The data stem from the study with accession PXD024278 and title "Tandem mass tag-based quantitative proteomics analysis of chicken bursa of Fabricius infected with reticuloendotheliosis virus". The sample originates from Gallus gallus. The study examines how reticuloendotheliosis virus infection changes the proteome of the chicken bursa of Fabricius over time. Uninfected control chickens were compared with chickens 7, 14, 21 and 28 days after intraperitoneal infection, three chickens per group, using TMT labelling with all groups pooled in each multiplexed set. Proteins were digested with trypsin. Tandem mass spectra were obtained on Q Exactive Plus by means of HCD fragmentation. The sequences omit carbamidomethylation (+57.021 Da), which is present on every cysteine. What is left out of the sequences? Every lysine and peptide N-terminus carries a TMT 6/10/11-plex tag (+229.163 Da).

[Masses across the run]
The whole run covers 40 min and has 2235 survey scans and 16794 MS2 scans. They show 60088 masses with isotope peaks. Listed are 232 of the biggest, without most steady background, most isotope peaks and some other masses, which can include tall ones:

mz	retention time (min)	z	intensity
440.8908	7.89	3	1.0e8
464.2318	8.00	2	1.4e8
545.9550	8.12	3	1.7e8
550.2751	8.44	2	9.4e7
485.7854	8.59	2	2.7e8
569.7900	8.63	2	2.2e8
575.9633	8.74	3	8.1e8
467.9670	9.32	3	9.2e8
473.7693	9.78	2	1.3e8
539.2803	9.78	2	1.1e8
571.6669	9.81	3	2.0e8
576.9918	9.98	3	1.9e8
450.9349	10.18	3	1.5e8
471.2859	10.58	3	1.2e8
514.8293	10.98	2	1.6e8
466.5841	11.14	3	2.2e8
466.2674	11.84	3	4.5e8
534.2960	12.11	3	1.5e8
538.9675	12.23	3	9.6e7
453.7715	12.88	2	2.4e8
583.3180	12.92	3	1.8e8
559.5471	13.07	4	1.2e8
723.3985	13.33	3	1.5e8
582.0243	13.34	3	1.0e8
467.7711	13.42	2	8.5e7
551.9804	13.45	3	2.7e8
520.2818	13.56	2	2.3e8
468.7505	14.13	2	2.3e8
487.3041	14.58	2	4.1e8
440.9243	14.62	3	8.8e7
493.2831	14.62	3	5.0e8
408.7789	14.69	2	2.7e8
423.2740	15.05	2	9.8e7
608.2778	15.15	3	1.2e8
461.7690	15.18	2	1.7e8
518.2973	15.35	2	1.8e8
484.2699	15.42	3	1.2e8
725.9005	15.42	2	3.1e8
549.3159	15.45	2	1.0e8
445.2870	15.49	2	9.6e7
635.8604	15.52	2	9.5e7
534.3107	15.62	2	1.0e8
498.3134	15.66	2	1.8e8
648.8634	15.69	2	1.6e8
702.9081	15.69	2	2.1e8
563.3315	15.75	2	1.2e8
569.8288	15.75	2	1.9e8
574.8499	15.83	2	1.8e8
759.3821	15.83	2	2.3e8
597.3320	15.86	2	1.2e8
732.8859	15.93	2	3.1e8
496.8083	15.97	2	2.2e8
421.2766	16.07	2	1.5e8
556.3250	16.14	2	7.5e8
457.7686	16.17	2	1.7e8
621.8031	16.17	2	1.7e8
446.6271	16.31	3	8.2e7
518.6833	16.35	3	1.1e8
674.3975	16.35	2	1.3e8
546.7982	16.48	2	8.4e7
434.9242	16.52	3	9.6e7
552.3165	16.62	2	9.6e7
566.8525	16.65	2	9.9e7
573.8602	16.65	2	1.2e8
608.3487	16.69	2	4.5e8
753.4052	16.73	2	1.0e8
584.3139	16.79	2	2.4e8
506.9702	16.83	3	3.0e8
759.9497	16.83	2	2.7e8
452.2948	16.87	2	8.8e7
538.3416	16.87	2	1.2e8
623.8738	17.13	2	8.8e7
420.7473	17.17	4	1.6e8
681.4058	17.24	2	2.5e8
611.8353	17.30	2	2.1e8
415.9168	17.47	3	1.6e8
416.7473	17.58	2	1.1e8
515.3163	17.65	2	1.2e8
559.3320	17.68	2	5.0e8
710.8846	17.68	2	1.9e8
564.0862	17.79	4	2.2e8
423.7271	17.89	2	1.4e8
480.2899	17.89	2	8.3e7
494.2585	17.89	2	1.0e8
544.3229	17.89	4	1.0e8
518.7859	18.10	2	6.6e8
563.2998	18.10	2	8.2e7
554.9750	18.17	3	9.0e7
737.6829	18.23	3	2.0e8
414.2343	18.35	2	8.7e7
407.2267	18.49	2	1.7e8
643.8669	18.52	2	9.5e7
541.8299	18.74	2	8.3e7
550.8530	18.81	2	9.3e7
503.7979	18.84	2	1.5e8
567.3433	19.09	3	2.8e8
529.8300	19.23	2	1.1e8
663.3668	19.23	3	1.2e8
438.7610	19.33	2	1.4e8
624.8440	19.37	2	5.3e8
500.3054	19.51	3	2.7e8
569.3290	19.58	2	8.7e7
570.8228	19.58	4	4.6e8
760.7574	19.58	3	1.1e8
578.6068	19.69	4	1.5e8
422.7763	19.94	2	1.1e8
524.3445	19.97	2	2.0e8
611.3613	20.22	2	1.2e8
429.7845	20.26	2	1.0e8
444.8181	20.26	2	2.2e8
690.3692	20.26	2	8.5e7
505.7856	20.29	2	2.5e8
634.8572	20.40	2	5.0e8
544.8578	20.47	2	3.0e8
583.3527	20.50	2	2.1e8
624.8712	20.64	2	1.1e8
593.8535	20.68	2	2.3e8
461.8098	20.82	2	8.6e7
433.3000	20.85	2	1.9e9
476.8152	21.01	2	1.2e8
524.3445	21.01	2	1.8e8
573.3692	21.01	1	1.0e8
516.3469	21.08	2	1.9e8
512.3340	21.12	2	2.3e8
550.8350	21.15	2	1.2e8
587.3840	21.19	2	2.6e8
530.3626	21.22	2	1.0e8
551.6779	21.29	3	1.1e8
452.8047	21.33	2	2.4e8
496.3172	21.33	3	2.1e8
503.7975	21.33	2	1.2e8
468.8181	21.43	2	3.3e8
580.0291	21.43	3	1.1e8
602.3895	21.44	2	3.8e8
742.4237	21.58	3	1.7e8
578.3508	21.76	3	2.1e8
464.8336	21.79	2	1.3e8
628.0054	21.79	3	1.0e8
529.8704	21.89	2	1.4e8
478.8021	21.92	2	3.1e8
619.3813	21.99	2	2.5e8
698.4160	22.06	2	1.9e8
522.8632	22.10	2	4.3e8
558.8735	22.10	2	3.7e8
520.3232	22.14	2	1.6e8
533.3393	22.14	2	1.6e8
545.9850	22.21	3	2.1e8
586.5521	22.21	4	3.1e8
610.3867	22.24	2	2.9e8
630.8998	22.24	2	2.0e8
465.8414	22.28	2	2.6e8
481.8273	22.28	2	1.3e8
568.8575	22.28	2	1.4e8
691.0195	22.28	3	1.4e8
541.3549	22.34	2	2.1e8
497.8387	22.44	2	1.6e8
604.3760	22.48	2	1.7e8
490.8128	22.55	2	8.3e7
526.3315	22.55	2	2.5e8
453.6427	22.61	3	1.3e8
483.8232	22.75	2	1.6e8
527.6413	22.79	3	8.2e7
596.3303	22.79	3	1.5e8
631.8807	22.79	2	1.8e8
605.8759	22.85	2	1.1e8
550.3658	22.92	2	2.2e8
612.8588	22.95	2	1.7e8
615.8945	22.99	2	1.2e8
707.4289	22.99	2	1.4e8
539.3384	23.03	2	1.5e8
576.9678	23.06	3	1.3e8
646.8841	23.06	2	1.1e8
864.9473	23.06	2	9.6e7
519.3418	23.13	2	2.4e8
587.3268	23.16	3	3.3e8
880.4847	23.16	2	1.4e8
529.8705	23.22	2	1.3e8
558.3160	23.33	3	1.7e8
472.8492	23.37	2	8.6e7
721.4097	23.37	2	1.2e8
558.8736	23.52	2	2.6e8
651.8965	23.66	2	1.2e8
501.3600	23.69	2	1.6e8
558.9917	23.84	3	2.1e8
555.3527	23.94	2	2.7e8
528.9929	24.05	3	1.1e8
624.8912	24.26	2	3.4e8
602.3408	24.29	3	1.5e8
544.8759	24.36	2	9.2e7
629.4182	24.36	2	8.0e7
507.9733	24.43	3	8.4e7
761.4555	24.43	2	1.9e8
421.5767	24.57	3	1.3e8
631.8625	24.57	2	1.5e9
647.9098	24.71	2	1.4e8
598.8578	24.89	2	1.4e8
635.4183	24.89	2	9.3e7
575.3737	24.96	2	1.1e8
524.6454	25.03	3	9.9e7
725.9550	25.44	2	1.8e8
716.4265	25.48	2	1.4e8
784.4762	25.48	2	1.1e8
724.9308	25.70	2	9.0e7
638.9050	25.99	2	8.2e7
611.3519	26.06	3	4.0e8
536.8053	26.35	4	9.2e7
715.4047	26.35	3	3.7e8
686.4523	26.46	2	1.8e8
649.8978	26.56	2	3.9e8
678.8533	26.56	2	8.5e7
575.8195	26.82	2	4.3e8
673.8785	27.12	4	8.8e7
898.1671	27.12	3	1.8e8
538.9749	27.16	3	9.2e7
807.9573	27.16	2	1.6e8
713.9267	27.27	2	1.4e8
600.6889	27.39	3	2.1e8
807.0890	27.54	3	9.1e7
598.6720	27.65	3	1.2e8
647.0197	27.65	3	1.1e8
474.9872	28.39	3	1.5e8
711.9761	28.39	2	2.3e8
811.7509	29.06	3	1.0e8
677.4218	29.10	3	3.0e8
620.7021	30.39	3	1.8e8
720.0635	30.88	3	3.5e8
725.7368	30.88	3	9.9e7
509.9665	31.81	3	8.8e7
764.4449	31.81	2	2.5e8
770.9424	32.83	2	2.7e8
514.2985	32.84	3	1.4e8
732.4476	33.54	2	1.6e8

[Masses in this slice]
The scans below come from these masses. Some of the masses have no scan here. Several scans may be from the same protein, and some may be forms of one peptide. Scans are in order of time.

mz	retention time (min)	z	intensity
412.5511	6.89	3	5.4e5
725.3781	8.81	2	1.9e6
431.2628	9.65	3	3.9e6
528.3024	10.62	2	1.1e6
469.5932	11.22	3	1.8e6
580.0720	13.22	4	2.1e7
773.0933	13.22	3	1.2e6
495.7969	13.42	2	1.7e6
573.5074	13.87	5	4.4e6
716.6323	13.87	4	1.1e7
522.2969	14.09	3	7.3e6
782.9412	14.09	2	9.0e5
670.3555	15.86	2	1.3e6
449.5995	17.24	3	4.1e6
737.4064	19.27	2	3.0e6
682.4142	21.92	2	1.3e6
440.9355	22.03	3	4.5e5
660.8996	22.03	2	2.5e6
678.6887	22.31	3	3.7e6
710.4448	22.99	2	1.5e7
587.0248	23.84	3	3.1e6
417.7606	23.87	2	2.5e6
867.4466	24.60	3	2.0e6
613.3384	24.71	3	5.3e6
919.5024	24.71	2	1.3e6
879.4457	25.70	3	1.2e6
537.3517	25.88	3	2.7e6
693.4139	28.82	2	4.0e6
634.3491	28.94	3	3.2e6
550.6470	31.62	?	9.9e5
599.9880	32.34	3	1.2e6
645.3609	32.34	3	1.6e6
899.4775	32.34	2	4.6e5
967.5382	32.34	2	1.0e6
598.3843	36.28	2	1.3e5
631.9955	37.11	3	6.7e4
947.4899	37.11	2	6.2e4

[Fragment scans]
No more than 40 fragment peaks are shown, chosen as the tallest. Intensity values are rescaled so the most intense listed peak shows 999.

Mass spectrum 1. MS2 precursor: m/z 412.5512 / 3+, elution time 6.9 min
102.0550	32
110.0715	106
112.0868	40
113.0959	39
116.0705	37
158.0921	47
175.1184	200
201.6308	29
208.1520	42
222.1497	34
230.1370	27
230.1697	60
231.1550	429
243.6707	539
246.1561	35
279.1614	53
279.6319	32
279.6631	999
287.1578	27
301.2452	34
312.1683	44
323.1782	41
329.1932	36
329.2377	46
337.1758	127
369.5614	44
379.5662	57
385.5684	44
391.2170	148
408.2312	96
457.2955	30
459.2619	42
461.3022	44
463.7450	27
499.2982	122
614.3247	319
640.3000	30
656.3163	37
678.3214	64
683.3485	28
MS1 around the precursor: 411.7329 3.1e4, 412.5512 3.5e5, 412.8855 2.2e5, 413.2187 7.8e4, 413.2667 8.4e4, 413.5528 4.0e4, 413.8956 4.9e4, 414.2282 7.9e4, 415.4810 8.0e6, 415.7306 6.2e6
Peak assignments:
175.12 → y1+ +R
246.16 → y2+ +A
678.32 → y6+
222.15 → b2++ +RG
279.66 → b3++ +N(deam)
337.18 → b4++ +D
158.09 → y1-NH3+
329.19 → y3-CH4SO+
499.30 → y5-CH4SO+
614.32 → y6-CH4SO+
656.32 → b4-NH3+
391.22 → p-CH4SO+++
112.09 → R-NH3 immonium
230.17 → whole tag
Candidates:
1) RGN(deam)DAVM(ox)AR (fairly confident, 95%)

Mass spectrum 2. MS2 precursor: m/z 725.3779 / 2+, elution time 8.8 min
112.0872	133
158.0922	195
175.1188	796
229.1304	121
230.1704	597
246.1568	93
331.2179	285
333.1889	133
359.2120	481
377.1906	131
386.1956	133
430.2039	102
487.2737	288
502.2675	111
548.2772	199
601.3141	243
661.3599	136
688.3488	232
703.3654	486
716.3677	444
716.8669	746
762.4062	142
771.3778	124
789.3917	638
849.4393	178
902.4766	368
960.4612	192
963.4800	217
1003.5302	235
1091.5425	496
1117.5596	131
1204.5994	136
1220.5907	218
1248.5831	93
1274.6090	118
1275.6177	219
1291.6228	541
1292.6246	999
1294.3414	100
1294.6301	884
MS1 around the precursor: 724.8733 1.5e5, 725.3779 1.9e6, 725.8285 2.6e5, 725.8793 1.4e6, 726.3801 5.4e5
Peak assignments:
175.12 → y1+ +R
246.16 → y2+ +A
333.19 → y3+ +S
548.28 → y5+ +TN
661.36 → y6+ +I
762.41 → y7+ +T
849.44 → y8+ +S
963.48 → y9+ +N
1091.54 → y10+ +Q
359.21 → b1+ +E
487.27 → b2+ +Q
601.31 → b3+ +N
688.35 → b4+ +S
789.39 → b5+ +T
902.48 → b6+ +I
1003.53 → b7+ +T
1117.56 → b8+ +N
1204.60 → b9+ +S
1275.62 → b10+ +A
158.09 → y1-NH3+
229.13 → y2-NH3+
430.20 → y4-NH3+
771.38 → b5-H2O+
331.22 → a1+
716.37 → p-H2O++
716.87 → p-NH3++
112.09 → R-NH3 immonium
230.17 → whole tag
Candidates:
1) EQNSTITNSAR (confident, 99%)

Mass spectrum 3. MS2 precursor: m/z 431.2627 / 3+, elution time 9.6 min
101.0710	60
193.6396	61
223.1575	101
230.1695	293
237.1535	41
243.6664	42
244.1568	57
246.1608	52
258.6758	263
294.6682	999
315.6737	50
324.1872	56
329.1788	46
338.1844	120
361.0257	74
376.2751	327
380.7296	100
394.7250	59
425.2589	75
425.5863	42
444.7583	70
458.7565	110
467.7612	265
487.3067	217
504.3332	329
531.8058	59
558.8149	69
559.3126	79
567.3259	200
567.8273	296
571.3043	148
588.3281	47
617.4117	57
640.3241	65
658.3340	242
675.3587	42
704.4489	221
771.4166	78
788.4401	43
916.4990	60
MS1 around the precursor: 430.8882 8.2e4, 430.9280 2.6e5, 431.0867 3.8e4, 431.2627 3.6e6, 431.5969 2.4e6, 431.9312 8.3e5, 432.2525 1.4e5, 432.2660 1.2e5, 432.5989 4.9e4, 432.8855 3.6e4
Peak assignments:
376.28 → y1+ +K
504.33 → y2+ +Q
617.41 → y3+ +L
704.45 → y4+ +S
193.64 → b1++ +R
237.15 → b2++ +S
588.33 → b3+ +D
294.67 → b3++
675.36 → b4+ +S
338.18 → b4++
788.44 → b5+ +L
394.73 → b5++
916.50 → b6+ +Q
458.76 → b6++
487.31 → y2-NH3+
244.16 → y2-NH3++
444.76 → y6-H2O++
571.30 → b3-NH3+
658.33 → b4-NH3+
329.18 → b4-H2O++
771.42 → b5-NH3+
425.26 → p-H2O+++
425.59 → p-NH3+++
101.07 → Q immonium
230.17 → whole tag
Candidates:
1) RSDSLQK (confident, 99%)

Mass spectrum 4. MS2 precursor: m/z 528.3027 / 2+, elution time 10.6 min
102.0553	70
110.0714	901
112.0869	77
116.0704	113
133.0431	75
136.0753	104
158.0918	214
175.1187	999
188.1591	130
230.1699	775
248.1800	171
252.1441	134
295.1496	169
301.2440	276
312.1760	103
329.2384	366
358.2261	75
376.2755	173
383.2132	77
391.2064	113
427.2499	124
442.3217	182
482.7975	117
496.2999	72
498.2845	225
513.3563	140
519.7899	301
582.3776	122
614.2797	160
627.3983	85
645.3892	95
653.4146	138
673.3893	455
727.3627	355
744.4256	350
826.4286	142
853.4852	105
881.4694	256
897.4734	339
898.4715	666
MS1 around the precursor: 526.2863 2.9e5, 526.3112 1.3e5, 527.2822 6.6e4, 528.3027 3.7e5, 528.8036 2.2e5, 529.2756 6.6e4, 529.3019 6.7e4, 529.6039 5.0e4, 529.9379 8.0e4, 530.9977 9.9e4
Peak assignments:
175.12 → y1+ +R
312.18 → y2+ +H
383.21 → y3+ +A
614.28 → y5+ +AC
727.36 → y6+ +L
329.24 → b1+ +V
442.32 → b2+ +L
513.36 → b3+ +A
673.39 → b4+ +C
744.43 → b5+ +A
158.09 → y1-NH3+
295.15 → y2-NH3+
301.24 → a1+
645.39 → a4+
519.79 → p-NH3++
110.07 → H immonium
112.09 → R-NH3 immonium
133.04 → C(cam) immonium
230.17 → whole tag
Candidates:
1) VLACAHR (confident, 99%)

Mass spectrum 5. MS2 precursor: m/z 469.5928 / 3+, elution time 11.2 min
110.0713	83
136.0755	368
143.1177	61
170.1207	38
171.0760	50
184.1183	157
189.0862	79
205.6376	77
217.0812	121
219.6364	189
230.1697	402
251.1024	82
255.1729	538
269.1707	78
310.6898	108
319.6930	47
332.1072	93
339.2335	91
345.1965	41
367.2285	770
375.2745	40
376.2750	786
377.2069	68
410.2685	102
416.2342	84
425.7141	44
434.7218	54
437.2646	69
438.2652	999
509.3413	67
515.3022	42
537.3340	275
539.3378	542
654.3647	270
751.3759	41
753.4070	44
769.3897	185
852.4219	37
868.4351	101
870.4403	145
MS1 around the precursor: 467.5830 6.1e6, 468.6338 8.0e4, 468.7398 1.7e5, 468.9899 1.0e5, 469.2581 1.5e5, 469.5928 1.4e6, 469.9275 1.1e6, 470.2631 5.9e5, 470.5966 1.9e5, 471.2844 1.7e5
Peak assignments:
376.28 → y1+ +K
539.34 → y2+ +Y
654.36 → y3+ +D
769.39 → y4+ +D
870.44 → y5+ +T
367.23 → b1+ +H
184.12 → b1++
438.27 → b2+ +A
219.64 → b2++
537.33 → b3+ +V
269.17 → b3++
319.69 → b4++ +T
753.41 → b5+ +D
377.21 → b5++
868.44 → b6+ +D
434.72 → b6++
751.38 → y4-H2O+
852.42 → y5-H2O+
310.69 → b4-H2O++
425.71 → b6-H2O++
339.23 → a1+
410.27 → a2+
509.34 → a3+
189.09 → int(TD-CO)
217.08 → int(TD)
332.11 → int(TDD)
110.07 → H immonium
136.08 → Y immonium
230.17 → whole tag
Candidates:
1) HAVTDDYK (confident, 99%)

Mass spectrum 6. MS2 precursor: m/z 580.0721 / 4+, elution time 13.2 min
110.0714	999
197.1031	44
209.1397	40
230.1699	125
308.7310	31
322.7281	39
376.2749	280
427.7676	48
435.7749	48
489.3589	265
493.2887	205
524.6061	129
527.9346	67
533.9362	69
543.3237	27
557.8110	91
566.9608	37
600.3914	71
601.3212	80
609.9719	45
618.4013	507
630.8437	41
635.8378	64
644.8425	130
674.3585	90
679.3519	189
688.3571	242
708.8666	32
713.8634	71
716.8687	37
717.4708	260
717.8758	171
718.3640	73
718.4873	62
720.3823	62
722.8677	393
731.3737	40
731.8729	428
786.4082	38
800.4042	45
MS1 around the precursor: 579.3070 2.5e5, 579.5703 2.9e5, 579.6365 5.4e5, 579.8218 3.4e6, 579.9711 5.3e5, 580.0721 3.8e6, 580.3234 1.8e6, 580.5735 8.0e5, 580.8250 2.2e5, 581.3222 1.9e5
Peak assignments:
376.27 → y1+ +K
489.36 → y2+ +I
618.40 → y3+ +E
717.47 → y4+ +V
427.77 → y5++ +H
322.73 → b2++ +GK
435.77 → b4++ +PE
493.29 → b5++ +D
557.81 → b6++ +E
601.32 → b7++ +S
644.84 → b8++ +S
688.36 → b9++ +S
731.87 → b10++ +S
800.40 → b11++ +H
533.94 → b11+++
566.96 → b12+++ +V
609.97 → b13+++ +E
600.39 → y3-H2O+
635.84 → b8-H2O++
679.35 → b9-H2O++
722.87 → b10-H2O++
110.07 → H immonium
230.17 → whole tag
Candidates:
1) GKPEDESSSSHVEIK with an M+1 precursor (confident, 99%)

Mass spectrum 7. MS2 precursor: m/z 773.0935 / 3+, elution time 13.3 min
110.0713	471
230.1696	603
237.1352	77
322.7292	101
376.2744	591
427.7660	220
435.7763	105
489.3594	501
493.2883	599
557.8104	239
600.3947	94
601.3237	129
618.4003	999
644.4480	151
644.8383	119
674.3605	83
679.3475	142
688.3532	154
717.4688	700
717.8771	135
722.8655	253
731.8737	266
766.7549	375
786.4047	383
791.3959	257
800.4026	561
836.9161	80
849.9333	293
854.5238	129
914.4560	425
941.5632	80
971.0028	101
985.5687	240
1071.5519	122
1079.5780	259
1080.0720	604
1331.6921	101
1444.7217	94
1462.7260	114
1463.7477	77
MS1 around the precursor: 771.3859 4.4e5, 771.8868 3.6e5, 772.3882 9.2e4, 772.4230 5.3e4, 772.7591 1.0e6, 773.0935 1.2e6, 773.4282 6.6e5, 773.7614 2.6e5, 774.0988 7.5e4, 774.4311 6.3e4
Peak assignments:
376.27 → y1+ +K
489.36 → y2+ +I
618.40 → y3+ +E
717.47 → y4+ +V
854.52 → y5+ +H
427.77 → y5++
941.56 → y6+ +S
1331.69 → y10+
836.92 → y13++ +PED
644.45 → b2+ +GK
322.73 → b2++
435.78 → b4++ +PE
985.57 → b5+ +D
493.29 → b5++
557.81 → b6++ +E
601.32 → b7++ +S
644.84 → b8++ +S
688.35 → b9++ +S
1462.73 → b10+ +S
731.87 → b10++
800.40 → b11++ +H
849.93 → b12++ +V
914.46 → b13++ +E
971.00 → b14++ +I
600.39 → y3-H2O+
679.35 → b9-H2O++
1444.72 → b10-H2O+
722.87 → b10-H2O++
791.40 → b11-H2O++
766.75 → p-H2O+++
237.14 → int(HV)
110.07 → H immonium
230.17 → whole tag
Candidates:
1) GKPEDESSSSHVEIK with an M+1 precursor (confident, 99%)

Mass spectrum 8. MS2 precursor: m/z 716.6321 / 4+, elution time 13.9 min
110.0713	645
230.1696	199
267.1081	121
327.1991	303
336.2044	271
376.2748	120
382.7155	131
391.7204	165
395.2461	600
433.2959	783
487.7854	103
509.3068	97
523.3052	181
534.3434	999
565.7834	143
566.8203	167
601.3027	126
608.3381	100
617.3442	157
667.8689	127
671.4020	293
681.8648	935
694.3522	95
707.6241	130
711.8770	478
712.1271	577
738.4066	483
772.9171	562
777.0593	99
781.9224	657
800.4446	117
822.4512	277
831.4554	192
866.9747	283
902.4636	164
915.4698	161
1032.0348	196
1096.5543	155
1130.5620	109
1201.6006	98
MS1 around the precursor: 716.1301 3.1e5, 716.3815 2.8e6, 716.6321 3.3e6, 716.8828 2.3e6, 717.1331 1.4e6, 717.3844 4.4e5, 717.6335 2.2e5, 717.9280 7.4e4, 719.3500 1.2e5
Peak assignments:
376.27 → y1+ +K
433.30 → y2+ +G
534.34 → y3+ +T
671.40 → y4+ +H
336.20 → y4++
800.44 → y5+ +E
915.47 → y6+ +D
1130.56 → y8+ +SQ
565.78 → y8++
1201.60 → y9+ +A
601.30 → y9++
694.35 → y11++ +SV
395.25 → b3++ +SKD
487.79 → b5++ +QG
523.31 → b6++ +A
566.82 → b7++ +S
617.34 → b8++ +T
681.86 → b9++ +E
738.41 → b10++ +I
781.92 → b11++ +S
831.46 → b12++ +V
866.97 → b13++ +A
1032.03 → b16++ +SQD
1096.55 → b17++ +E
777.06 → b18+++ +H
327.20 → y4-H2O++
391.72 → y5-H2O++
608.34 → b8-H2O++
772.92 → b11-H2O++
822.45 → b12-H2O++
711.88 → p-H2O++++
712.13 → p-NH3++++
267.11 → int(EH)
110.07 → H immonium
230.17 → whole tag
Candidates:
1) SKDQGASTEISVASQDEHTGK with an M+1 precursor (confident, 99%)

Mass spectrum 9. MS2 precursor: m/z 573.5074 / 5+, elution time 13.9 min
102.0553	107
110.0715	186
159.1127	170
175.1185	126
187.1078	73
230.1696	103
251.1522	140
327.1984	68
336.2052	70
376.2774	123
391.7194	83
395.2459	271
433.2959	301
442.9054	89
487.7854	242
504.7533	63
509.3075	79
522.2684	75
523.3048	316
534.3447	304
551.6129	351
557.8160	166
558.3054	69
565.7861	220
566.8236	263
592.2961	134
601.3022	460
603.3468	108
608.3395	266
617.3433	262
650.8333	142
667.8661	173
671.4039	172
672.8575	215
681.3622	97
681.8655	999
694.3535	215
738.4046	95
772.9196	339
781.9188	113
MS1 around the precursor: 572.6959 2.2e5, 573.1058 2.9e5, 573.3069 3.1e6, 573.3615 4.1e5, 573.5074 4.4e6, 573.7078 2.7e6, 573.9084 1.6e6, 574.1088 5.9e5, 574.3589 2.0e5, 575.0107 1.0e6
Peak assignments:
376.28 → y1+ +K
433.30 → y2+ +G
534.34 → y3+ +T
671.40 → y4+ +H
336.21 → y4++
522.27 → y7++ +QDE
565.79 → y8++ +S
601.30 → y9++ +A
650.83 → y10++ +V
694.35 → y11++ +S
395.25 → b3++ +SKD
487.79 → b5++ +QG
523.30 → b6++ +A
566.82 → b7++ +S
617.34 → b8++ +T
681.87 → b9++ +E
738.40 → b10++ +I
781.92 → b11++ +S
327.20 → y4-H2O++
391.72 → y5-H2O++
592.30 → y9-H2O++
557.82 → b7-H2O++
558.31 → b7-NH3++
608.34 → b8-H2O++
672.86 → b9-H2O++
772.92 → b11-H2O++
159.11 → int(SV-CO)
187.11 → int(SV)
102.06 → E immonium
110.07 → H immonium
230.17 → whole tag
Candidates:
1) SKDQGASTEISVASQDEHTGK with an M+1 precursor (confident, 99%)

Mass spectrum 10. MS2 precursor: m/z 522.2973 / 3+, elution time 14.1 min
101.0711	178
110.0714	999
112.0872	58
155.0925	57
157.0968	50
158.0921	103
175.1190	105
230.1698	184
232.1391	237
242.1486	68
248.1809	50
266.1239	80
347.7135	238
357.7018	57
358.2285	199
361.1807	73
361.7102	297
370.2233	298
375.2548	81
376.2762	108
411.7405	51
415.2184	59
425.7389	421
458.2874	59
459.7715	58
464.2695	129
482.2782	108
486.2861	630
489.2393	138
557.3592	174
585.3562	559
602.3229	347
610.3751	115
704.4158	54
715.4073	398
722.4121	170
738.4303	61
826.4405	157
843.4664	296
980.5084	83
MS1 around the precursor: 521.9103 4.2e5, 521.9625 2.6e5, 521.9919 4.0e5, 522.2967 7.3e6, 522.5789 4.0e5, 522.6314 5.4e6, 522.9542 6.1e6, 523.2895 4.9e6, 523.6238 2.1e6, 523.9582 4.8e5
Peak assignments:
175.12 → y1+ +R
232.14 → y2+ +G
361.18 → y3+ +E
489.24 → y4+ +Q
602.32 → y5+ +L
715.41 → y6+ +L
843.47 → y7+ +Q
358.23 → b1+ +Q
486.29 → b2+ +Q
585.36 → b3+ +V
722.41 → b4+ +H
361.71 → b4++
425.74 → b5++ +Q
482.28 → b6++ +L
158.09 → y1-NH3+
826.44 → y7-NH3+
458.29 → a2+
557.36 → a3+
242.15 → int(QL)
266.12 → int(HQ)
101.07 → Q immonium
110.07 → H immonium
112.09 → R-NH3 immonium
230.17 → whole tag
Candidates:
1) QQVHQLLQEGR (confident, 99%)

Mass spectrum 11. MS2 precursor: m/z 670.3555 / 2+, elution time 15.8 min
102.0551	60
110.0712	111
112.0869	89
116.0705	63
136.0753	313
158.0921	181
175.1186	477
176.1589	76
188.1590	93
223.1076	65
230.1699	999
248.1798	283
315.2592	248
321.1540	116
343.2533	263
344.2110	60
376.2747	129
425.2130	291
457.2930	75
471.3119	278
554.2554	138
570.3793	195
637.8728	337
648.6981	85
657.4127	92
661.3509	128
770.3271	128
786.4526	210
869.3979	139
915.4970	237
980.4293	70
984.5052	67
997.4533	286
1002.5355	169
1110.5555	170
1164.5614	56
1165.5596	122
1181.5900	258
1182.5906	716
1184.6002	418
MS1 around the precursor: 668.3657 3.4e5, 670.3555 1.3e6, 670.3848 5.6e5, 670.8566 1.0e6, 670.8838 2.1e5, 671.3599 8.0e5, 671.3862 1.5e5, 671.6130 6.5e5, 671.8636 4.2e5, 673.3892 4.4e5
Peak assignments:
175.12 → y1+ +R
425.21 → y3+ +SY
554.26 → y4+ +E
770.33 → y6+ +SE
869.40 → y7+ +V
997.45 → y8+ +Q
343.25 → b1+ +I
471.31 → b2+ +Q
570.38 → b3+ +V
657.41 → b4+ +S
786.45 → b5+ +E
915.50 → b6+ +E
1002.54 → b7+ +S
158.09 → y1-NH3+
321.15 → y2-NH3+
980.43 → y8-NH3+
315.26 → a1+
661.35 → p-H2O++
102.06 → E immonium
112.09 → R-NH3 immonium
136.08 → Y immonium
230.17 → whole tag
Candidates:
1) IQVSEESYR (confident, 99%)

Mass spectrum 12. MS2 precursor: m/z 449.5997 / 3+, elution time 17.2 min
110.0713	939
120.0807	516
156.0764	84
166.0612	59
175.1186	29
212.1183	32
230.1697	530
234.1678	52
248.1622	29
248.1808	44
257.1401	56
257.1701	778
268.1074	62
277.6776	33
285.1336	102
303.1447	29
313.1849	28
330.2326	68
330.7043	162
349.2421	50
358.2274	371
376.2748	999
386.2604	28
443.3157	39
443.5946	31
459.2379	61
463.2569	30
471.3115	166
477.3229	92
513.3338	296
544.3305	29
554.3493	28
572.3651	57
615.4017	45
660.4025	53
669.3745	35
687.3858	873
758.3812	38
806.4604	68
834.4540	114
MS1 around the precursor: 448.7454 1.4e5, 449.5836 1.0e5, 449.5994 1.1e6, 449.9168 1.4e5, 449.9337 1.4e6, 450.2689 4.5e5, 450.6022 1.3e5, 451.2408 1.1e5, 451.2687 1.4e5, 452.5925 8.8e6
Peak assignments:
376.27 → y1+ +K
513.33 → y2+ +H
257.17 → y2++
660.40 → y3+ +F
330.70 → y3++
358.23 → b1+ +Q
471.31 → b2+ +L
572.37 → b3+ +T
687.39 → b4+ +D
834.45 → b5+ +F
554.35 → b3-H2O+
669.37 → b4-H2O+
330.23 → a1+
443.32 → a2+
806.46 → a5+
443.59 → p-H2O+++
257.14 → int(FH-CO)
285.13 → int(FH)
110.07 → H immonium
120.08 → F immonium
230.17 → whole tag
Candidates:
1) QLTDFHK (confident, 99%)

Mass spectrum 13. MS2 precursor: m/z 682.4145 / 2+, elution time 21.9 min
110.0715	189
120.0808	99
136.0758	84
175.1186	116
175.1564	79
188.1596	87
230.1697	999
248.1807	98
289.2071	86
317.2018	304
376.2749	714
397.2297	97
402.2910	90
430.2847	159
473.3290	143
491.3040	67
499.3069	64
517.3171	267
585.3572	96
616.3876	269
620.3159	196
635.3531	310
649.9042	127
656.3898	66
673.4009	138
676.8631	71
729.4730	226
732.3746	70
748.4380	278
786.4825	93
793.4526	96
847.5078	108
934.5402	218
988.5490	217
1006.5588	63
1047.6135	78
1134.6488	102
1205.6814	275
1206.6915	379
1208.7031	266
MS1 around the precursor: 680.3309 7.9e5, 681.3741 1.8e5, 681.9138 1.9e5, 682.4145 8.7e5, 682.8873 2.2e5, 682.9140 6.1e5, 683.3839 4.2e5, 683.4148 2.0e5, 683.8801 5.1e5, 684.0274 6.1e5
Peak assignments:
376.27 → y1+ +K
491.30 → y2+ +D
635.35 → y4+ +GS
748.44 → y5+ +L
847.51 → y6+ +V
934.54 → y7+ +S
1047.61 → y8+ +I
317.20 → b1+ +S
430.28 → b2+ +I
517.32 → b3+ +S
616.39 → b4+ +V
729.47 → b5+ +L
786.48 → b6+ +G
988.55 → b8+ +SD
499.31 → b3-H2O+
289.21 → a1+
402.29 → a2+
673.40 → p-H2O++
230.17 → whole tag
Candidates:
1) SISVLGSDK (confident, 99%)

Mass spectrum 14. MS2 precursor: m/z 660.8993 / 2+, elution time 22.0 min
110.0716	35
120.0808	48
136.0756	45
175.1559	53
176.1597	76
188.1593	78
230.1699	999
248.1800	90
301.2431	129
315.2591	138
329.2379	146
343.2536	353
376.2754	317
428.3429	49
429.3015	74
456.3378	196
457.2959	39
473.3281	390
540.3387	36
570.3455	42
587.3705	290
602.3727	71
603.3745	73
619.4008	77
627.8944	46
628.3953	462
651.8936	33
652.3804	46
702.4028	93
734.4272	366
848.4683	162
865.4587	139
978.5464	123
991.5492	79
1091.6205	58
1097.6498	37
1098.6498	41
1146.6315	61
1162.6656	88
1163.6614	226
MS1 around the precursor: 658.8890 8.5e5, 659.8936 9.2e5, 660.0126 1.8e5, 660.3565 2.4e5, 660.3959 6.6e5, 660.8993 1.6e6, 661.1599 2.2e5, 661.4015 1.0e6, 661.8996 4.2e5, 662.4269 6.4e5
Peak assignments:
376.28 → y1+ +K
473.33 → y2+ +P
587.37 → y3+ +N
702.40 → y4+ +D
865.46 → y5+ +Y
978.55 → y6+ +L
343.25 → b1+ +L
456.34 → b2+ +L
619.40 → b3+ +Y
734.43 → b4+ +D
848.47 → b5+ +N
570.35 → y3-NH3+
315.26 → a1+
428.34 → a2+
651.89 → p-H2O++
652.38 → p-NH3++
136.08 → Y immonium
230.17 → whole tag
Candidates:
1) LLYDNPK (confident, 99%)

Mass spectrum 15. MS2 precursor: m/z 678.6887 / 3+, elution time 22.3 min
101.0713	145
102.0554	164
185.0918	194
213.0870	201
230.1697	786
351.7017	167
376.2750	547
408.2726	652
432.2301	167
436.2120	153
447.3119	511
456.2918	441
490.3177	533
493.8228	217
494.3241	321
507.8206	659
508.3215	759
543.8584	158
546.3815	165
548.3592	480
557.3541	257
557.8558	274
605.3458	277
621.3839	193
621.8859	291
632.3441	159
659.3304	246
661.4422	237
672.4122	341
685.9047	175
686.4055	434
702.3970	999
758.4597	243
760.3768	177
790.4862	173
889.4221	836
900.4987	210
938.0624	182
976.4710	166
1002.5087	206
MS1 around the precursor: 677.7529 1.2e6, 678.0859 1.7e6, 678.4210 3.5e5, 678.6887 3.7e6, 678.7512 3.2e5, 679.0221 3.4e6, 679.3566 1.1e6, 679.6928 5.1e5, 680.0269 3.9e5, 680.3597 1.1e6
Peak assignments:
376.28 → y1+ +K
490.32 → y3+ +GG
605.35 → y4+ +D
702.40 → y5+ +P
351.70 → y5++
659.33 → b3+ +NWE
760.38 → b4+ +T
889.42 → b5+ +E
1002.51 → b6+ +I
101.07 → Q immonium
102.06 → E immonium
230.17 → whole tag
Candidates:
1) NWETEITTQPDGGK (confident, 99%)

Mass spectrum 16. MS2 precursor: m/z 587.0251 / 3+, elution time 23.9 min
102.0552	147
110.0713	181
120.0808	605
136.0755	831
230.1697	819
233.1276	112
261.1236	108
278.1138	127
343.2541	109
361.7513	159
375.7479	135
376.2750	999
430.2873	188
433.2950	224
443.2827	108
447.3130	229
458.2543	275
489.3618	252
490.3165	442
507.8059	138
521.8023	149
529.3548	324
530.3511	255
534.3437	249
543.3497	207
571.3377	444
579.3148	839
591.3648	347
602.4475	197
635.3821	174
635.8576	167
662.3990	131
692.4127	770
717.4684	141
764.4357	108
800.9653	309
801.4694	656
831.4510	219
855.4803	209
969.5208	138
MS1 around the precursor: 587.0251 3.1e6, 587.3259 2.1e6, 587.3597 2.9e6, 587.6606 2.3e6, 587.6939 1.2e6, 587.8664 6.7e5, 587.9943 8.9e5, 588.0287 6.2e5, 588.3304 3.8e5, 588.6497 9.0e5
Peak assignments:
376.28 → y1+ +K
489.36 → y2+ +L
602.45 → y3+ +L
717.47 → y4+ +D
375.75 → b2++ +KY
521.80 → b4++ +YE
579.31 → b5++ +D
635.86 → b6++ +L
692.41 → b7++ +L
102.06 → E immonium
136.08 → Y immonium
230.17 → whole tag
Candidates:
1) KYYEDLLK (confident, 99%)
Probable co-eluting peptide: ISVYYNEATGGK (3+), giving b2+ 430.29, y2+ 433.30, y3+ 490.32, b3+ 529.35, y4+ 591.36, y5+ 662.40, b5+ 855.48, b6+ 969.52

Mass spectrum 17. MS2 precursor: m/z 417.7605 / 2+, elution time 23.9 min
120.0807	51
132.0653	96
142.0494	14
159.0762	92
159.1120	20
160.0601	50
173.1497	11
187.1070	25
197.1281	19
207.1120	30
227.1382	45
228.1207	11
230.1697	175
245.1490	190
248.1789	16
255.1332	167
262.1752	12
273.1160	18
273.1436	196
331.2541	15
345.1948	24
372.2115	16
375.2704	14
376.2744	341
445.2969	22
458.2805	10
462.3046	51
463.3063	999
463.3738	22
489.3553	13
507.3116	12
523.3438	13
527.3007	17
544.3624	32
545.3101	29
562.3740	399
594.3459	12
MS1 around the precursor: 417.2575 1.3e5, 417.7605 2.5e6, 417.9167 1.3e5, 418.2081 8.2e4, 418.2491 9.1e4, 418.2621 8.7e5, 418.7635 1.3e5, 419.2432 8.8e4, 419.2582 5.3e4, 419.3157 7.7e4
Peak assignments: no assignments
Candidates: unknown

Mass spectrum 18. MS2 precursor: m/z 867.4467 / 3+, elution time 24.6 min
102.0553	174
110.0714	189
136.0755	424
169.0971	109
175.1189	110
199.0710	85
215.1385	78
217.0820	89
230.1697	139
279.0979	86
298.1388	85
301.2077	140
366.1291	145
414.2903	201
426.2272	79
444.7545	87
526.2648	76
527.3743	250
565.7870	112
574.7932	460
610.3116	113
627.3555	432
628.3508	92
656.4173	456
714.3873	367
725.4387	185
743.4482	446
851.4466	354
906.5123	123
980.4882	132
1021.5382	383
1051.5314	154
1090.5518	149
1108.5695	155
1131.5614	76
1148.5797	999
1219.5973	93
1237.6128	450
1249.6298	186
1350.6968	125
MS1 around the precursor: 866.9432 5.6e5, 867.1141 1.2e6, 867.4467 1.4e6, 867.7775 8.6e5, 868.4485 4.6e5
Peak assignments:
175.12 → y1+ +R
627.36 → y5+
714.39 → y6+ +S
851.45 → y7+ +H
426.23 → y7++
980.49 → y8+ +E
1051.53 → y9+ +A
526.26 → y9++
1148.58 → y10+ +P
574.79 → y10++
1249.63 → y11+ +T
301.21 → b1+ +A
414.29 → b2+ +I
527.37 → b3+ +L
656.42 → b4+ +E
743.45 → b5+ +S
906.51 → b6+ +Y
1021.54 → b7+ +D
1108.57 → b8+ +S
1237.61 → b9+ +E
1350.70 → b10+ +L
1131.56 → y10-NH3+
565.79 → y10-H2O++
725.44 → b5-H2O+
1090.55 → b8-H2O+
1219.60 → b9-H2O+
169.10 → int(PA)
199.07 → int(ES-H2O)
215.14 → int(LT)
217.08 → int(ES)
279.10 → int(YD)
298.14 → int(PAE)
366.13 → int(SYD)
102.06 → E immonium
110.07 → H immonium
136.08 → Y immonium
230.17 → whole tag
Candidates:
1) AILESYDSELTPAEHSPQLNR with an M+1 precursor (confident, 99%)

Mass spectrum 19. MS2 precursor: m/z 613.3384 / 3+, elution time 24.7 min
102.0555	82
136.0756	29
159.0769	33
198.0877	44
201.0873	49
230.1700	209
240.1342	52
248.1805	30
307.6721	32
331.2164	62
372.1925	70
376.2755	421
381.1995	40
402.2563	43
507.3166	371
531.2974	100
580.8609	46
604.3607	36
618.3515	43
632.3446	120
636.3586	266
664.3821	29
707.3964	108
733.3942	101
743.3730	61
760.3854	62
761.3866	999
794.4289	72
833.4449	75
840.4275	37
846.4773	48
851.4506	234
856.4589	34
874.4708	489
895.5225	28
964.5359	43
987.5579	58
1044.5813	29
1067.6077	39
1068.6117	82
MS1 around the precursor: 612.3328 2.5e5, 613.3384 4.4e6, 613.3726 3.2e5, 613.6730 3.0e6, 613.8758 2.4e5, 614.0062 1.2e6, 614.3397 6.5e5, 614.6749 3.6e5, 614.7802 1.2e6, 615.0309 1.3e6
Peak assignments:
376.28 → y1+ +K
507.32 → y2+ +M
636.36 → y3+ +E
707.40 → y4+ +A
794.43 → y5+ +S
851.45 → y6+ +G
964.54 → y7+ +L
331.22 → b1+ +T
402.26 → b2+ +A
531.30 → b3+ +E
632.34 → b4+ +T
761.39 → b5+ +E
874.47 → b6+ +I
987.56 → b7+ +L
1044.58 → b8+ +G
618.35 → y3-H2O+
833.44 → y6-H2O+
743.37 → b5-H2O+
856.46 → b6-H2O+
733.39 → a5+
846.48 → a6+
159.08 → int(SA)
201.09 → int(AE)
102.06 → E immonium
230.17 → whole tag
Candidates:
1) TAETEILGSAEMK (confident, 99%)

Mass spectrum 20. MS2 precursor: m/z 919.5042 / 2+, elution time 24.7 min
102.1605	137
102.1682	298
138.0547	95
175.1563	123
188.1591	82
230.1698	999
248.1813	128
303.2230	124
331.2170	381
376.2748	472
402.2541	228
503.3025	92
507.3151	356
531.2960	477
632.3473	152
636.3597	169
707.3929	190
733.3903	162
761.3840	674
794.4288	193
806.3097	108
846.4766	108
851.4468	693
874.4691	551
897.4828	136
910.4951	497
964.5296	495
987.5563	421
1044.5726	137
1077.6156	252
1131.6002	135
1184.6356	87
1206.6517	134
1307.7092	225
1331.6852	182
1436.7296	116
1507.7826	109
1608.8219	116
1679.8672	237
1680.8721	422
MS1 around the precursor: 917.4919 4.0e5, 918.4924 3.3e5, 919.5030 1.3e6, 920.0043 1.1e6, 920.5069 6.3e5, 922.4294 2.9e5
Same neutral mass as scan 19, at another charge and at about the same time. Recurring here: scan 19's b8+, y1+, y2+, y3+, y4+, y5+, y6+ and y7+.
Peak assignments:
376.27 → y1+ +K
507.32 → y2+ +M
636.36 → y3+ +E
707.39 → y4+ +A
794.43 → y5+ +S
851.45 → y6+ +G
964.53 → y7+ +L
1077.62 → y8+ +I
1206.65 → y9+ +E
1307.71 → y10+ +T
1507.78 → y12+ +AE
331.22 → b1+ +T
402.25 → b2+ +A
531.30 → b3+ +E
632.35 → b4+ +T
761.38 → b5+ +E
874.47 → b6+ +I
987.56 → b7+ +L
1044.57 → b8+ +G
1131.60 → b9+ +S
1331.69 → b11+ +AE
1184.64 → b10-H2O+
303.22 → a1+
503.30 → a3+
733.39 → a5+
846.48 → a6+
910.50 → p-H2O++
230.17 → whole tag
Candidates:
1) TAETEILGSAEMK (confident, 99%)

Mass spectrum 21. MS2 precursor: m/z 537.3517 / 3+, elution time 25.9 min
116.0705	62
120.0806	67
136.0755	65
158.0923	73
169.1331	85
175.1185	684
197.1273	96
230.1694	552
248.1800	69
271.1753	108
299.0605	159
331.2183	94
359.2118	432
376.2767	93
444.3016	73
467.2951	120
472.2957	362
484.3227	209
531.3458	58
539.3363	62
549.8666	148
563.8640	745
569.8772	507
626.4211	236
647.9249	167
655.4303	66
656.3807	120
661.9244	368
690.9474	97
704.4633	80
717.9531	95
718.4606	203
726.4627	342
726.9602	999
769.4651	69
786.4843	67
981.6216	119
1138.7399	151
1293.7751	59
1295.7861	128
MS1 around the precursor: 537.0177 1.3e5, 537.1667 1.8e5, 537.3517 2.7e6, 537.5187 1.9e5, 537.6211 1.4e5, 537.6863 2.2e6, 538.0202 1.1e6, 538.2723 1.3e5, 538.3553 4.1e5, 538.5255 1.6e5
Peak assignments:
175.12 → y1+ +R
484.32 → y4+ +PVL
1138.74 → y8+
569.88 → y8++
626.42 → y9++ +L
359.21 → b1+ +E
472.30 → b2+ +L
656.38 → b4+ +PS
769.47 → b5+ +L
563.86 → b6++ +K
661.92 → b8++ +PV
718.46 → b9++ +L
158.09 → y1-NH3+
271.18 → y2-NH3+
467.30 → y4-NH3+
331.22 → a1+
444.30 → a2+
531.35 → p-H2O+++
169.13 → int(PV-CO)
197.13 → int(PV)
655.43 → int(PSLK)
230.17 → whole tag
Candidates:
1) ELPSLKPVLR (confident, 99%)

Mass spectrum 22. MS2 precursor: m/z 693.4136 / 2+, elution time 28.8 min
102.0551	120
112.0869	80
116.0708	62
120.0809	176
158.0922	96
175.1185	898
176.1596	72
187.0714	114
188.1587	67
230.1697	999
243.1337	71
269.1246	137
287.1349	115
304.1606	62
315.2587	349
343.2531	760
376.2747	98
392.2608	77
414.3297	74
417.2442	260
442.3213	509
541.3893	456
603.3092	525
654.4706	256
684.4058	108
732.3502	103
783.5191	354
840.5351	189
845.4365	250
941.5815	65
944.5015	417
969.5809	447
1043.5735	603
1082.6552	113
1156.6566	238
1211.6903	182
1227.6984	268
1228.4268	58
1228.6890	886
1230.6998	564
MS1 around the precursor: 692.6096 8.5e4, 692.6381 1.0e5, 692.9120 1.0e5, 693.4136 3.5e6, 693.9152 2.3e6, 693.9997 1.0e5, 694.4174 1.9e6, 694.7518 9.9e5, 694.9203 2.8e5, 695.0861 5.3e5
Peak assignments:
175.12 → y1+ +R
304.16 → y2+ +E
417.24 → y3+ +L
603.31 → y5+ +GE
732.35 → y6+ +E
845.44 → y7+ +L
944.50 → y8+ +V
1043.57 → y9+ +V
343.25 → b1+ +L
442.32 → b2+ +V
541.39 → b3+ +V
654.47 → b4+ +L
783.52 → b5+ +E
840.54 → b6+ +G
969.58 → b7+ +E
1082.66 → b8+ +L
158.09 → y1-NH3+
287.13 → y2-NH3+
315.26 → a1+
414.33 → a2+
941.58 → a7+
684.41 → p-H2O++
187.07 → int(EG)
243.13 → int(LE)
102.06 → E immonium
112.09 → R-NH3 immonium
230.17 → whole tag
Candidates:
1) LVVLEGELER (confident, 99%)

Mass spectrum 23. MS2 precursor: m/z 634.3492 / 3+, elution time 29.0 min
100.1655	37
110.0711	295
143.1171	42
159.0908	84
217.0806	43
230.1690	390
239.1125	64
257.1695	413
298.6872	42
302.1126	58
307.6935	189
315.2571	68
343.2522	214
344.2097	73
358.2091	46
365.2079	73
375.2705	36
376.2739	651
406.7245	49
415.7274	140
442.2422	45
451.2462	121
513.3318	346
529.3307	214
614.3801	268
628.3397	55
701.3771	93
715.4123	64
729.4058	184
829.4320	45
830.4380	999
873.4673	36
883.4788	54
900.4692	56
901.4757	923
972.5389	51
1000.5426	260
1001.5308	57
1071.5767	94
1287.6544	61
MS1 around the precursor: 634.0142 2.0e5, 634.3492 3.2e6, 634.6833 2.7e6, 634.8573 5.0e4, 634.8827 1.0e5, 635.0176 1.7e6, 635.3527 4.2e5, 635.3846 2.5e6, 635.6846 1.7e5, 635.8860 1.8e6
Peak assignments:
376.27 → y1+ +K
513.33 → y2+ +H
257.17 → y2++
614.38 → y3+ +T
307.69 → y3++
729.41 → y4+ +D
365.21 → y4++
415.73 → y5++ +T
451.25 → y6++ +A
343.25 → b1+ +L
529.33 → b2+ +W
715.41 → b3+ +W
830.44 → b4+ +D
901.48 → b5+ +A
1000.54 → b6+ +V
1071.58 → b7+ +A
1287.65 → b9+ +TD
298.69 → y3-H2O++
406.72 → y5-H2O++
442.24 → y6-H2O++
315.26 → a1+
628.34 → p-H2O+++
217.08 → int(TD)
239.11 → int(TH)
302.11 → int(WD)
110.07 → H immonium
159.09 → W immonium
230.17 → whole tag
Candidates:
1) LWWDAVATDTHK (confident, 99%)

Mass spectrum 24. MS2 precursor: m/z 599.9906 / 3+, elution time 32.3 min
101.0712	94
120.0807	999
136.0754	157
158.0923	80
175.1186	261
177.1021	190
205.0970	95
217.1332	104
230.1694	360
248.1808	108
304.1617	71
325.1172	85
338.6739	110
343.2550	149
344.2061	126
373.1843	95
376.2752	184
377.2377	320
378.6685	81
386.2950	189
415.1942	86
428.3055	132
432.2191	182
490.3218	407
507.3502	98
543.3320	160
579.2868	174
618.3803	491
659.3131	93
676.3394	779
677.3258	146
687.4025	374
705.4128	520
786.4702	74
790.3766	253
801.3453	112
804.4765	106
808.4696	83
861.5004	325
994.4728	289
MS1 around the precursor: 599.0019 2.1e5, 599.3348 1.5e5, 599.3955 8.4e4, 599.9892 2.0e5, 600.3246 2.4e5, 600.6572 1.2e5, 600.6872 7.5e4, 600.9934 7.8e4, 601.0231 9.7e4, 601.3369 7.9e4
Peak assignments:
175.12 → y1+ +R
304.16 → y2+ +E
432.22 → y3+ +Q
579.29 → y4+ +F
676.34 → y5+ +P
338.67 → y5++
790.38 → y6+ +N
994.47 → y8+ +GF
377.24 → b1+ +F
490.32 → b2+ +L
618.38 → b3+ +Q
705.41 → b4+ +S
804.48 → b5+ +V
861.50 → b6+ +G
158.09 → y1-NH3+
415.19 → y3-NH3+
659.31 → y5-NH3+
687.40 → b4-H2O+
786.47 → b5-H2O+
177.10 → int(GF-CO)
205.10 → int(GF)
373.18 → int(PFQ)
101.07 → Q immonium
120.08 → F immonium
230.17 → whole tag
Candidates:
1) FLQSVGFNPFQER (confident, 99%)

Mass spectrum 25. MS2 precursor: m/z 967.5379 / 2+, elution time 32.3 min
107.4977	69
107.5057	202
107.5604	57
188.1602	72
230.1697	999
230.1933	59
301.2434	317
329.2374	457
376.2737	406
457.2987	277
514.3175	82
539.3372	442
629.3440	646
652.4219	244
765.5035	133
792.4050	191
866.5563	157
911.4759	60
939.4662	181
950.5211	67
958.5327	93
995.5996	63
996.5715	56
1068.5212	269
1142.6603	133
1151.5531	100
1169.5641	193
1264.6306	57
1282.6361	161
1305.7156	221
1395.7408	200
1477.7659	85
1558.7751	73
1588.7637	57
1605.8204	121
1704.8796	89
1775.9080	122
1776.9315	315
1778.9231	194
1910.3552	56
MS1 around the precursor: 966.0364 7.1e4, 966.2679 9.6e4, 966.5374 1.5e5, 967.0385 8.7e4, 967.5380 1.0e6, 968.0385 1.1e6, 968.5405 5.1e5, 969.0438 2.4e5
Peak assignments:
376.27 → y1+ +K
539.34 → y2+ +Y
652.42 → y3+ +L
765.50 → y4+ +L
866.56 → y5+ +T
995.60 → y6+ +E
1142.66 → y7+ +F
1305.72 → y8+ +Y
1477.77 → y10+ +GD
1605.82 → y11+ +Q
329.24 → b1+ +V
457.30 → b2+ +Q
514.32 → b3+ +G
629.34 → b4+ +D
792.41 → b5+ +Y
939.47 → b6+ +F
1068.52 → b7+ +E
1169.56 → b8+ +T
1282.64 → b9+ +L
1395.74 → b10+ +L
1558.78 → b11+ +Y
1151.55 → b8-H2O+
1264.63 → b9-H2O+
301.24 → a1+
911.48 → a6+
958.53 → p-H2O++
230.17 → whole tag
Candidates:
1) VQGDYFETLLYK (confident, 99%)

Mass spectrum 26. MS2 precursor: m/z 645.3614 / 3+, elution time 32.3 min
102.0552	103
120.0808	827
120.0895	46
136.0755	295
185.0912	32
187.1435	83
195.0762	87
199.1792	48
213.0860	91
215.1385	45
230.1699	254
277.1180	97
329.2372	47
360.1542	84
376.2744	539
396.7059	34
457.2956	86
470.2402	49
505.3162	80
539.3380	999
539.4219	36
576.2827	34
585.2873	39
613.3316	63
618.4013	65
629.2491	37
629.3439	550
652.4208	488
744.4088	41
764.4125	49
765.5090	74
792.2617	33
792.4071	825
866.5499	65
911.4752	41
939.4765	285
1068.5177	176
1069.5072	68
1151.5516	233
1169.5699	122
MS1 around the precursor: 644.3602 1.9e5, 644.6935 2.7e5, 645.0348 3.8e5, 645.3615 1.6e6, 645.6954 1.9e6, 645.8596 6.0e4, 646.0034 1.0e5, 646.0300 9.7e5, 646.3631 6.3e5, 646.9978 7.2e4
The same neutral mass as scan 25, in a different charge state and at about the same time. Shared peaks include that scan's b6+, b7+, b8+, y1+, y2+, y3+, y4+ and y5+.
Peak assignments:
376.27 → y1+ +K
539.34 → y2+ +Y
652.42 → y3+ +L
765.51 → y4+ +L
866.55 → y5+ +T
329.24 → b1+ +V
457.30 → b2+ +Q
629.34 → b4+ +GD
792.41 → b5+ +Y
939.48 → b6+ +F
1068.52 → b7+ +E
1169.57 → b8+ +T
1151.55 → b8-H2O+
764.41 → a5+
911.48 → a6+
187.14 → int(TL-CO)
215.14 → int(TL)
277.12 → int(FE)
102.06 → E immonium
120.08 → F immonium
136.08 → Y immonium
230.17 → whole tag
Candidates:
1) VQGDYFETLLYK (confident, 99%)

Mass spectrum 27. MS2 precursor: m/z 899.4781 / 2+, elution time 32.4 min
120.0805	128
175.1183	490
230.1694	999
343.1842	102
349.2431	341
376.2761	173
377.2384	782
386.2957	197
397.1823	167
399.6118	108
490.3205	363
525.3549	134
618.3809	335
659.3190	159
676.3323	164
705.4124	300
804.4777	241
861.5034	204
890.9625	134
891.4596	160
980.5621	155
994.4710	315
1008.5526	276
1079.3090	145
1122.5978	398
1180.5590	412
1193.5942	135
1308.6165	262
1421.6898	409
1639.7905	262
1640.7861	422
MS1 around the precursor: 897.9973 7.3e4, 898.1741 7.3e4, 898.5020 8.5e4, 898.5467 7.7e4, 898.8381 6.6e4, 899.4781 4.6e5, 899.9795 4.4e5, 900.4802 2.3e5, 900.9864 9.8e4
The same neutral mass as scan 24, at another charge and at about the same time. Recurring here: that scan's b2+, b3+, b4+, b5+, b6+, y1+, y5+ and y8+.
Peak assignments:
175.12 → y1+ +R
676.33 → y5+
994.47 → y8+ +GFN
1180.56 → y10+ +SV
1308.62 → y11+ +Q
1421.69 → y12+ +L
377.24 → b1+ +F
490.32 → b2+ +L
618.38 → b3+ +Q
705.41 → b4+ +S
804.48 → b5+ +V
861.50 → b6+ +G
1008.55 → b7+ +F
1122.60 → b8+ +N
659.32 → y5-NH3+
349.24 → a1+
890.96 → p-NH3++
120.08 → F immonium
230.17 → whole tag
891.46 → p-NH3++ iso1
Candidates:
1) FLQSVGFNPFQER (confident, 99%)

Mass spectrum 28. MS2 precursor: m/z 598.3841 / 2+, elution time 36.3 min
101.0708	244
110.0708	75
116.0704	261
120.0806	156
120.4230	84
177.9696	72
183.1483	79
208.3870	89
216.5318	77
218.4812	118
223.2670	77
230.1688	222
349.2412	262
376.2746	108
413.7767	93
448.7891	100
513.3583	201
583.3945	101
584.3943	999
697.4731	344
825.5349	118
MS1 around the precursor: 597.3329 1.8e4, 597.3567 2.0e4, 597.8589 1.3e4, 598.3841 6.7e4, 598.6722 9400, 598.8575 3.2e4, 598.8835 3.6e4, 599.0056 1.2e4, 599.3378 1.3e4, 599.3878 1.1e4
Peak assignments:
116.07 → y1+ +P
513.36 → b3+ +IVA
584.39 → b4+ +A
697.47 → b5+ +I
825.53 → b6+ +Q
101.07 → Q immonium
230.17 → whole tag
Candidates:
1) IVAAIQAALP (fairly confident, 90%)

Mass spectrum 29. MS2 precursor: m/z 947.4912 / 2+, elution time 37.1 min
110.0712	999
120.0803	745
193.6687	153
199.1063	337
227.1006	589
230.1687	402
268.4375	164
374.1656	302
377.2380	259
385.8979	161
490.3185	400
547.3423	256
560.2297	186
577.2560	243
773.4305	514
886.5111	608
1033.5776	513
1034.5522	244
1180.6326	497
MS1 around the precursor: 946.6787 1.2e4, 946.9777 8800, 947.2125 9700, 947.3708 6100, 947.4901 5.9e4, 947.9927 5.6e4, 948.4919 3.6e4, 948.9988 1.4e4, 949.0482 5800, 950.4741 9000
Peak assignments:
577.26 → y5+
377.24 → b1+ +F
490.32 → b2+ +L
547.34 → b3+ +G
773.43 → b5+ +PE
886.51 → b6+ +I
1033.58 → b7+ +F
1180.63 → b8+ +F
560.23 → y5-NH3+
199.11 → int(PE-CO)
227.10 → int(PE)
374.17 → int(PEF)
110.07 → H immonium
120.08 → F immonium
230.17 → whole tag
Candidates:
1) FLGPEIFFHPEFAN (confident, 99%)

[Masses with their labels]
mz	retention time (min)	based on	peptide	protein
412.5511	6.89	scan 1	RGN(deam)DAVM(ox)AR	ACO1
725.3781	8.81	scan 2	EQNSTITNSAR	MAD1L1
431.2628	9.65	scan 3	RSDSLQK	ACO1
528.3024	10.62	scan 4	VLACAHR	ITGA9
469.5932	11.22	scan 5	HAVTDDYK	MAPKAPK3
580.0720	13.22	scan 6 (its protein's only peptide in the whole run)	GKPEDESSSSHVEIK with an M+1 precursor	FAM129A (rests on one peptide)
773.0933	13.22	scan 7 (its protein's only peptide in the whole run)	GKPEDESSSSHVEIK with an M+1 precursor	FAM129A (rests on one peptide)
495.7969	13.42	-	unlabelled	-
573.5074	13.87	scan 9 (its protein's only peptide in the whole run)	SKDQGASTEISVASQDEHTGK with an M+1 precursor	FAM129A (rests on one peptide)
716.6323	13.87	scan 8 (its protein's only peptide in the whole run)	SKDQGASTEISVASQDEHTGK with an M+1 precursor	FAM129A (rests on one peptide)
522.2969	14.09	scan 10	QQVHQLLQEGR	MAN2B2
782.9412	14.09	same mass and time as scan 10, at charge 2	QQVHQLLQEGR	MAN2B2
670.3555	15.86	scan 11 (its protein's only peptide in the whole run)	IQVSEESYR	ADCY9 (rests on one peptide)
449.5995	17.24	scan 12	QLTDFHK	TNPO3
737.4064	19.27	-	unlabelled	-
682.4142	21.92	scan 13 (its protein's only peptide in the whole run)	SISVLGSDK	ACOX2 (rests on one peptide)
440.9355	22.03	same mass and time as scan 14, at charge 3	LLYDNPK	MAPKAPK3
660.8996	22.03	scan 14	LLYDNPK	MAPKAPK3
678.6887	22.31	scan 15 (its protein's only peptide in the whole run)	NWETEITTQPDGGK	CLEC3B (rests on one peptide)
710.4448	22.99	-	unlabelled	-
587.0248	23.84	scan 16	KYYEDLLK	FAM91A1
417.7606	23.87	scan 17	unlabelled	-
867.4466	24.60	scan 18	AILESYDSELTPAEHSPQLNR with an M+1 precursor	MAD1L1
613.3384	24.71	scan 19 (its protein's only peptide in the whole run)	TAETEILGSAEMK	FAM129A (rests on one peptide)
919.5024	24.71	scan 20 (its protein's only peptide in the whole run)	TAETEILGSAEMK	FAM129A (rests on one peptide)
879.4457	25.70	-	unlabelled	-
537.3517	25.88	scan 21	ELPSLKPVLR	ITGA9
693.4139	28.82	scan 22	LVVLEGELER	TPM2
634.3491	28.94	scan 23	LWWDAVATDTHK	MAN2B2
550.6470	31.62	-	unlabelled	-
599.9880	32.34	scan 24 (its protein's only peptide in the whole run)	FLQSVGFNPFQER	RAD54L2 (rests on one peptide)
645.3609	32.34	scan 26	VQGDYFETLLYK	FAM91A1
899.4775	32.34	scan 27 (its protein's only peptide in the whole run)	FLQSVGFNPFQER	RAD54L2 (rests on one peptide)
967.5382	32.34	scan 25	VQGDYFETLLYK	FAM91A1
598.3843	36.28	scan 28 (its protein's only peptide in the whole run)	IVAAIQAALP	SELENOW (rests on one peptide)
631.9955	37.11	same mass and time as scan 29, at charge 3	FLGPEIFFHPEFAN	ACTR3
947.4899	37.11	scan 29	FLGPEIFFHPEFAN	ACTR3

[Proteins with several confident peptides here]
- Scans 1 and 3: 2 peptides of Cytoplasmic aconitate hydratase (ACO1, Q90875). These scans cover residues 135-141 and 713-721 of its 889 residues.
- Scans 2 and 18: 2 peptides of Mitotic spindle assembly checkpoint protein MAD1 (MAD1L1, A0A8V0ZC99). These scans cover residues 373-383 and 436-456 of its 740 residues.
- Scans 4 and 21: 2 peptides of Integrin alpha-9 (ITGA9, A0A8V0Z2J6). These scans cover residues 133-139 and 588-597 of its 1033 residues.
- Scans 5 and 14: 2 peptides of non-specific serine/threonine protein kinase (MAPKAPK3, A0A8V1ACK0). These scans cover residues 77-84 and 114-120 of its 425 residues.
- Scans 6, 7, 8, 9, 19 and 20: 3 peptides of Family with sequence similarity 129 member A (FAM129A, A0A8V0YCB0). These scans cover residues 813-825, 855-875 and 1122-1136 of its 1160 residues.
- Scans 10 and 23: 2 peptides of Alpha-mannosidase (MAN2B2, A0A8V0Y9V3). These scans cover residues 159-181 of its 1093 residues.
- Scans 16, 25 and 26: 2 peptides of Family with sequence similarity 91 member A1 (FAM91A1, A0A8V0XT61). These scans cover residues 62-69 and 246-257 of its 843 residues.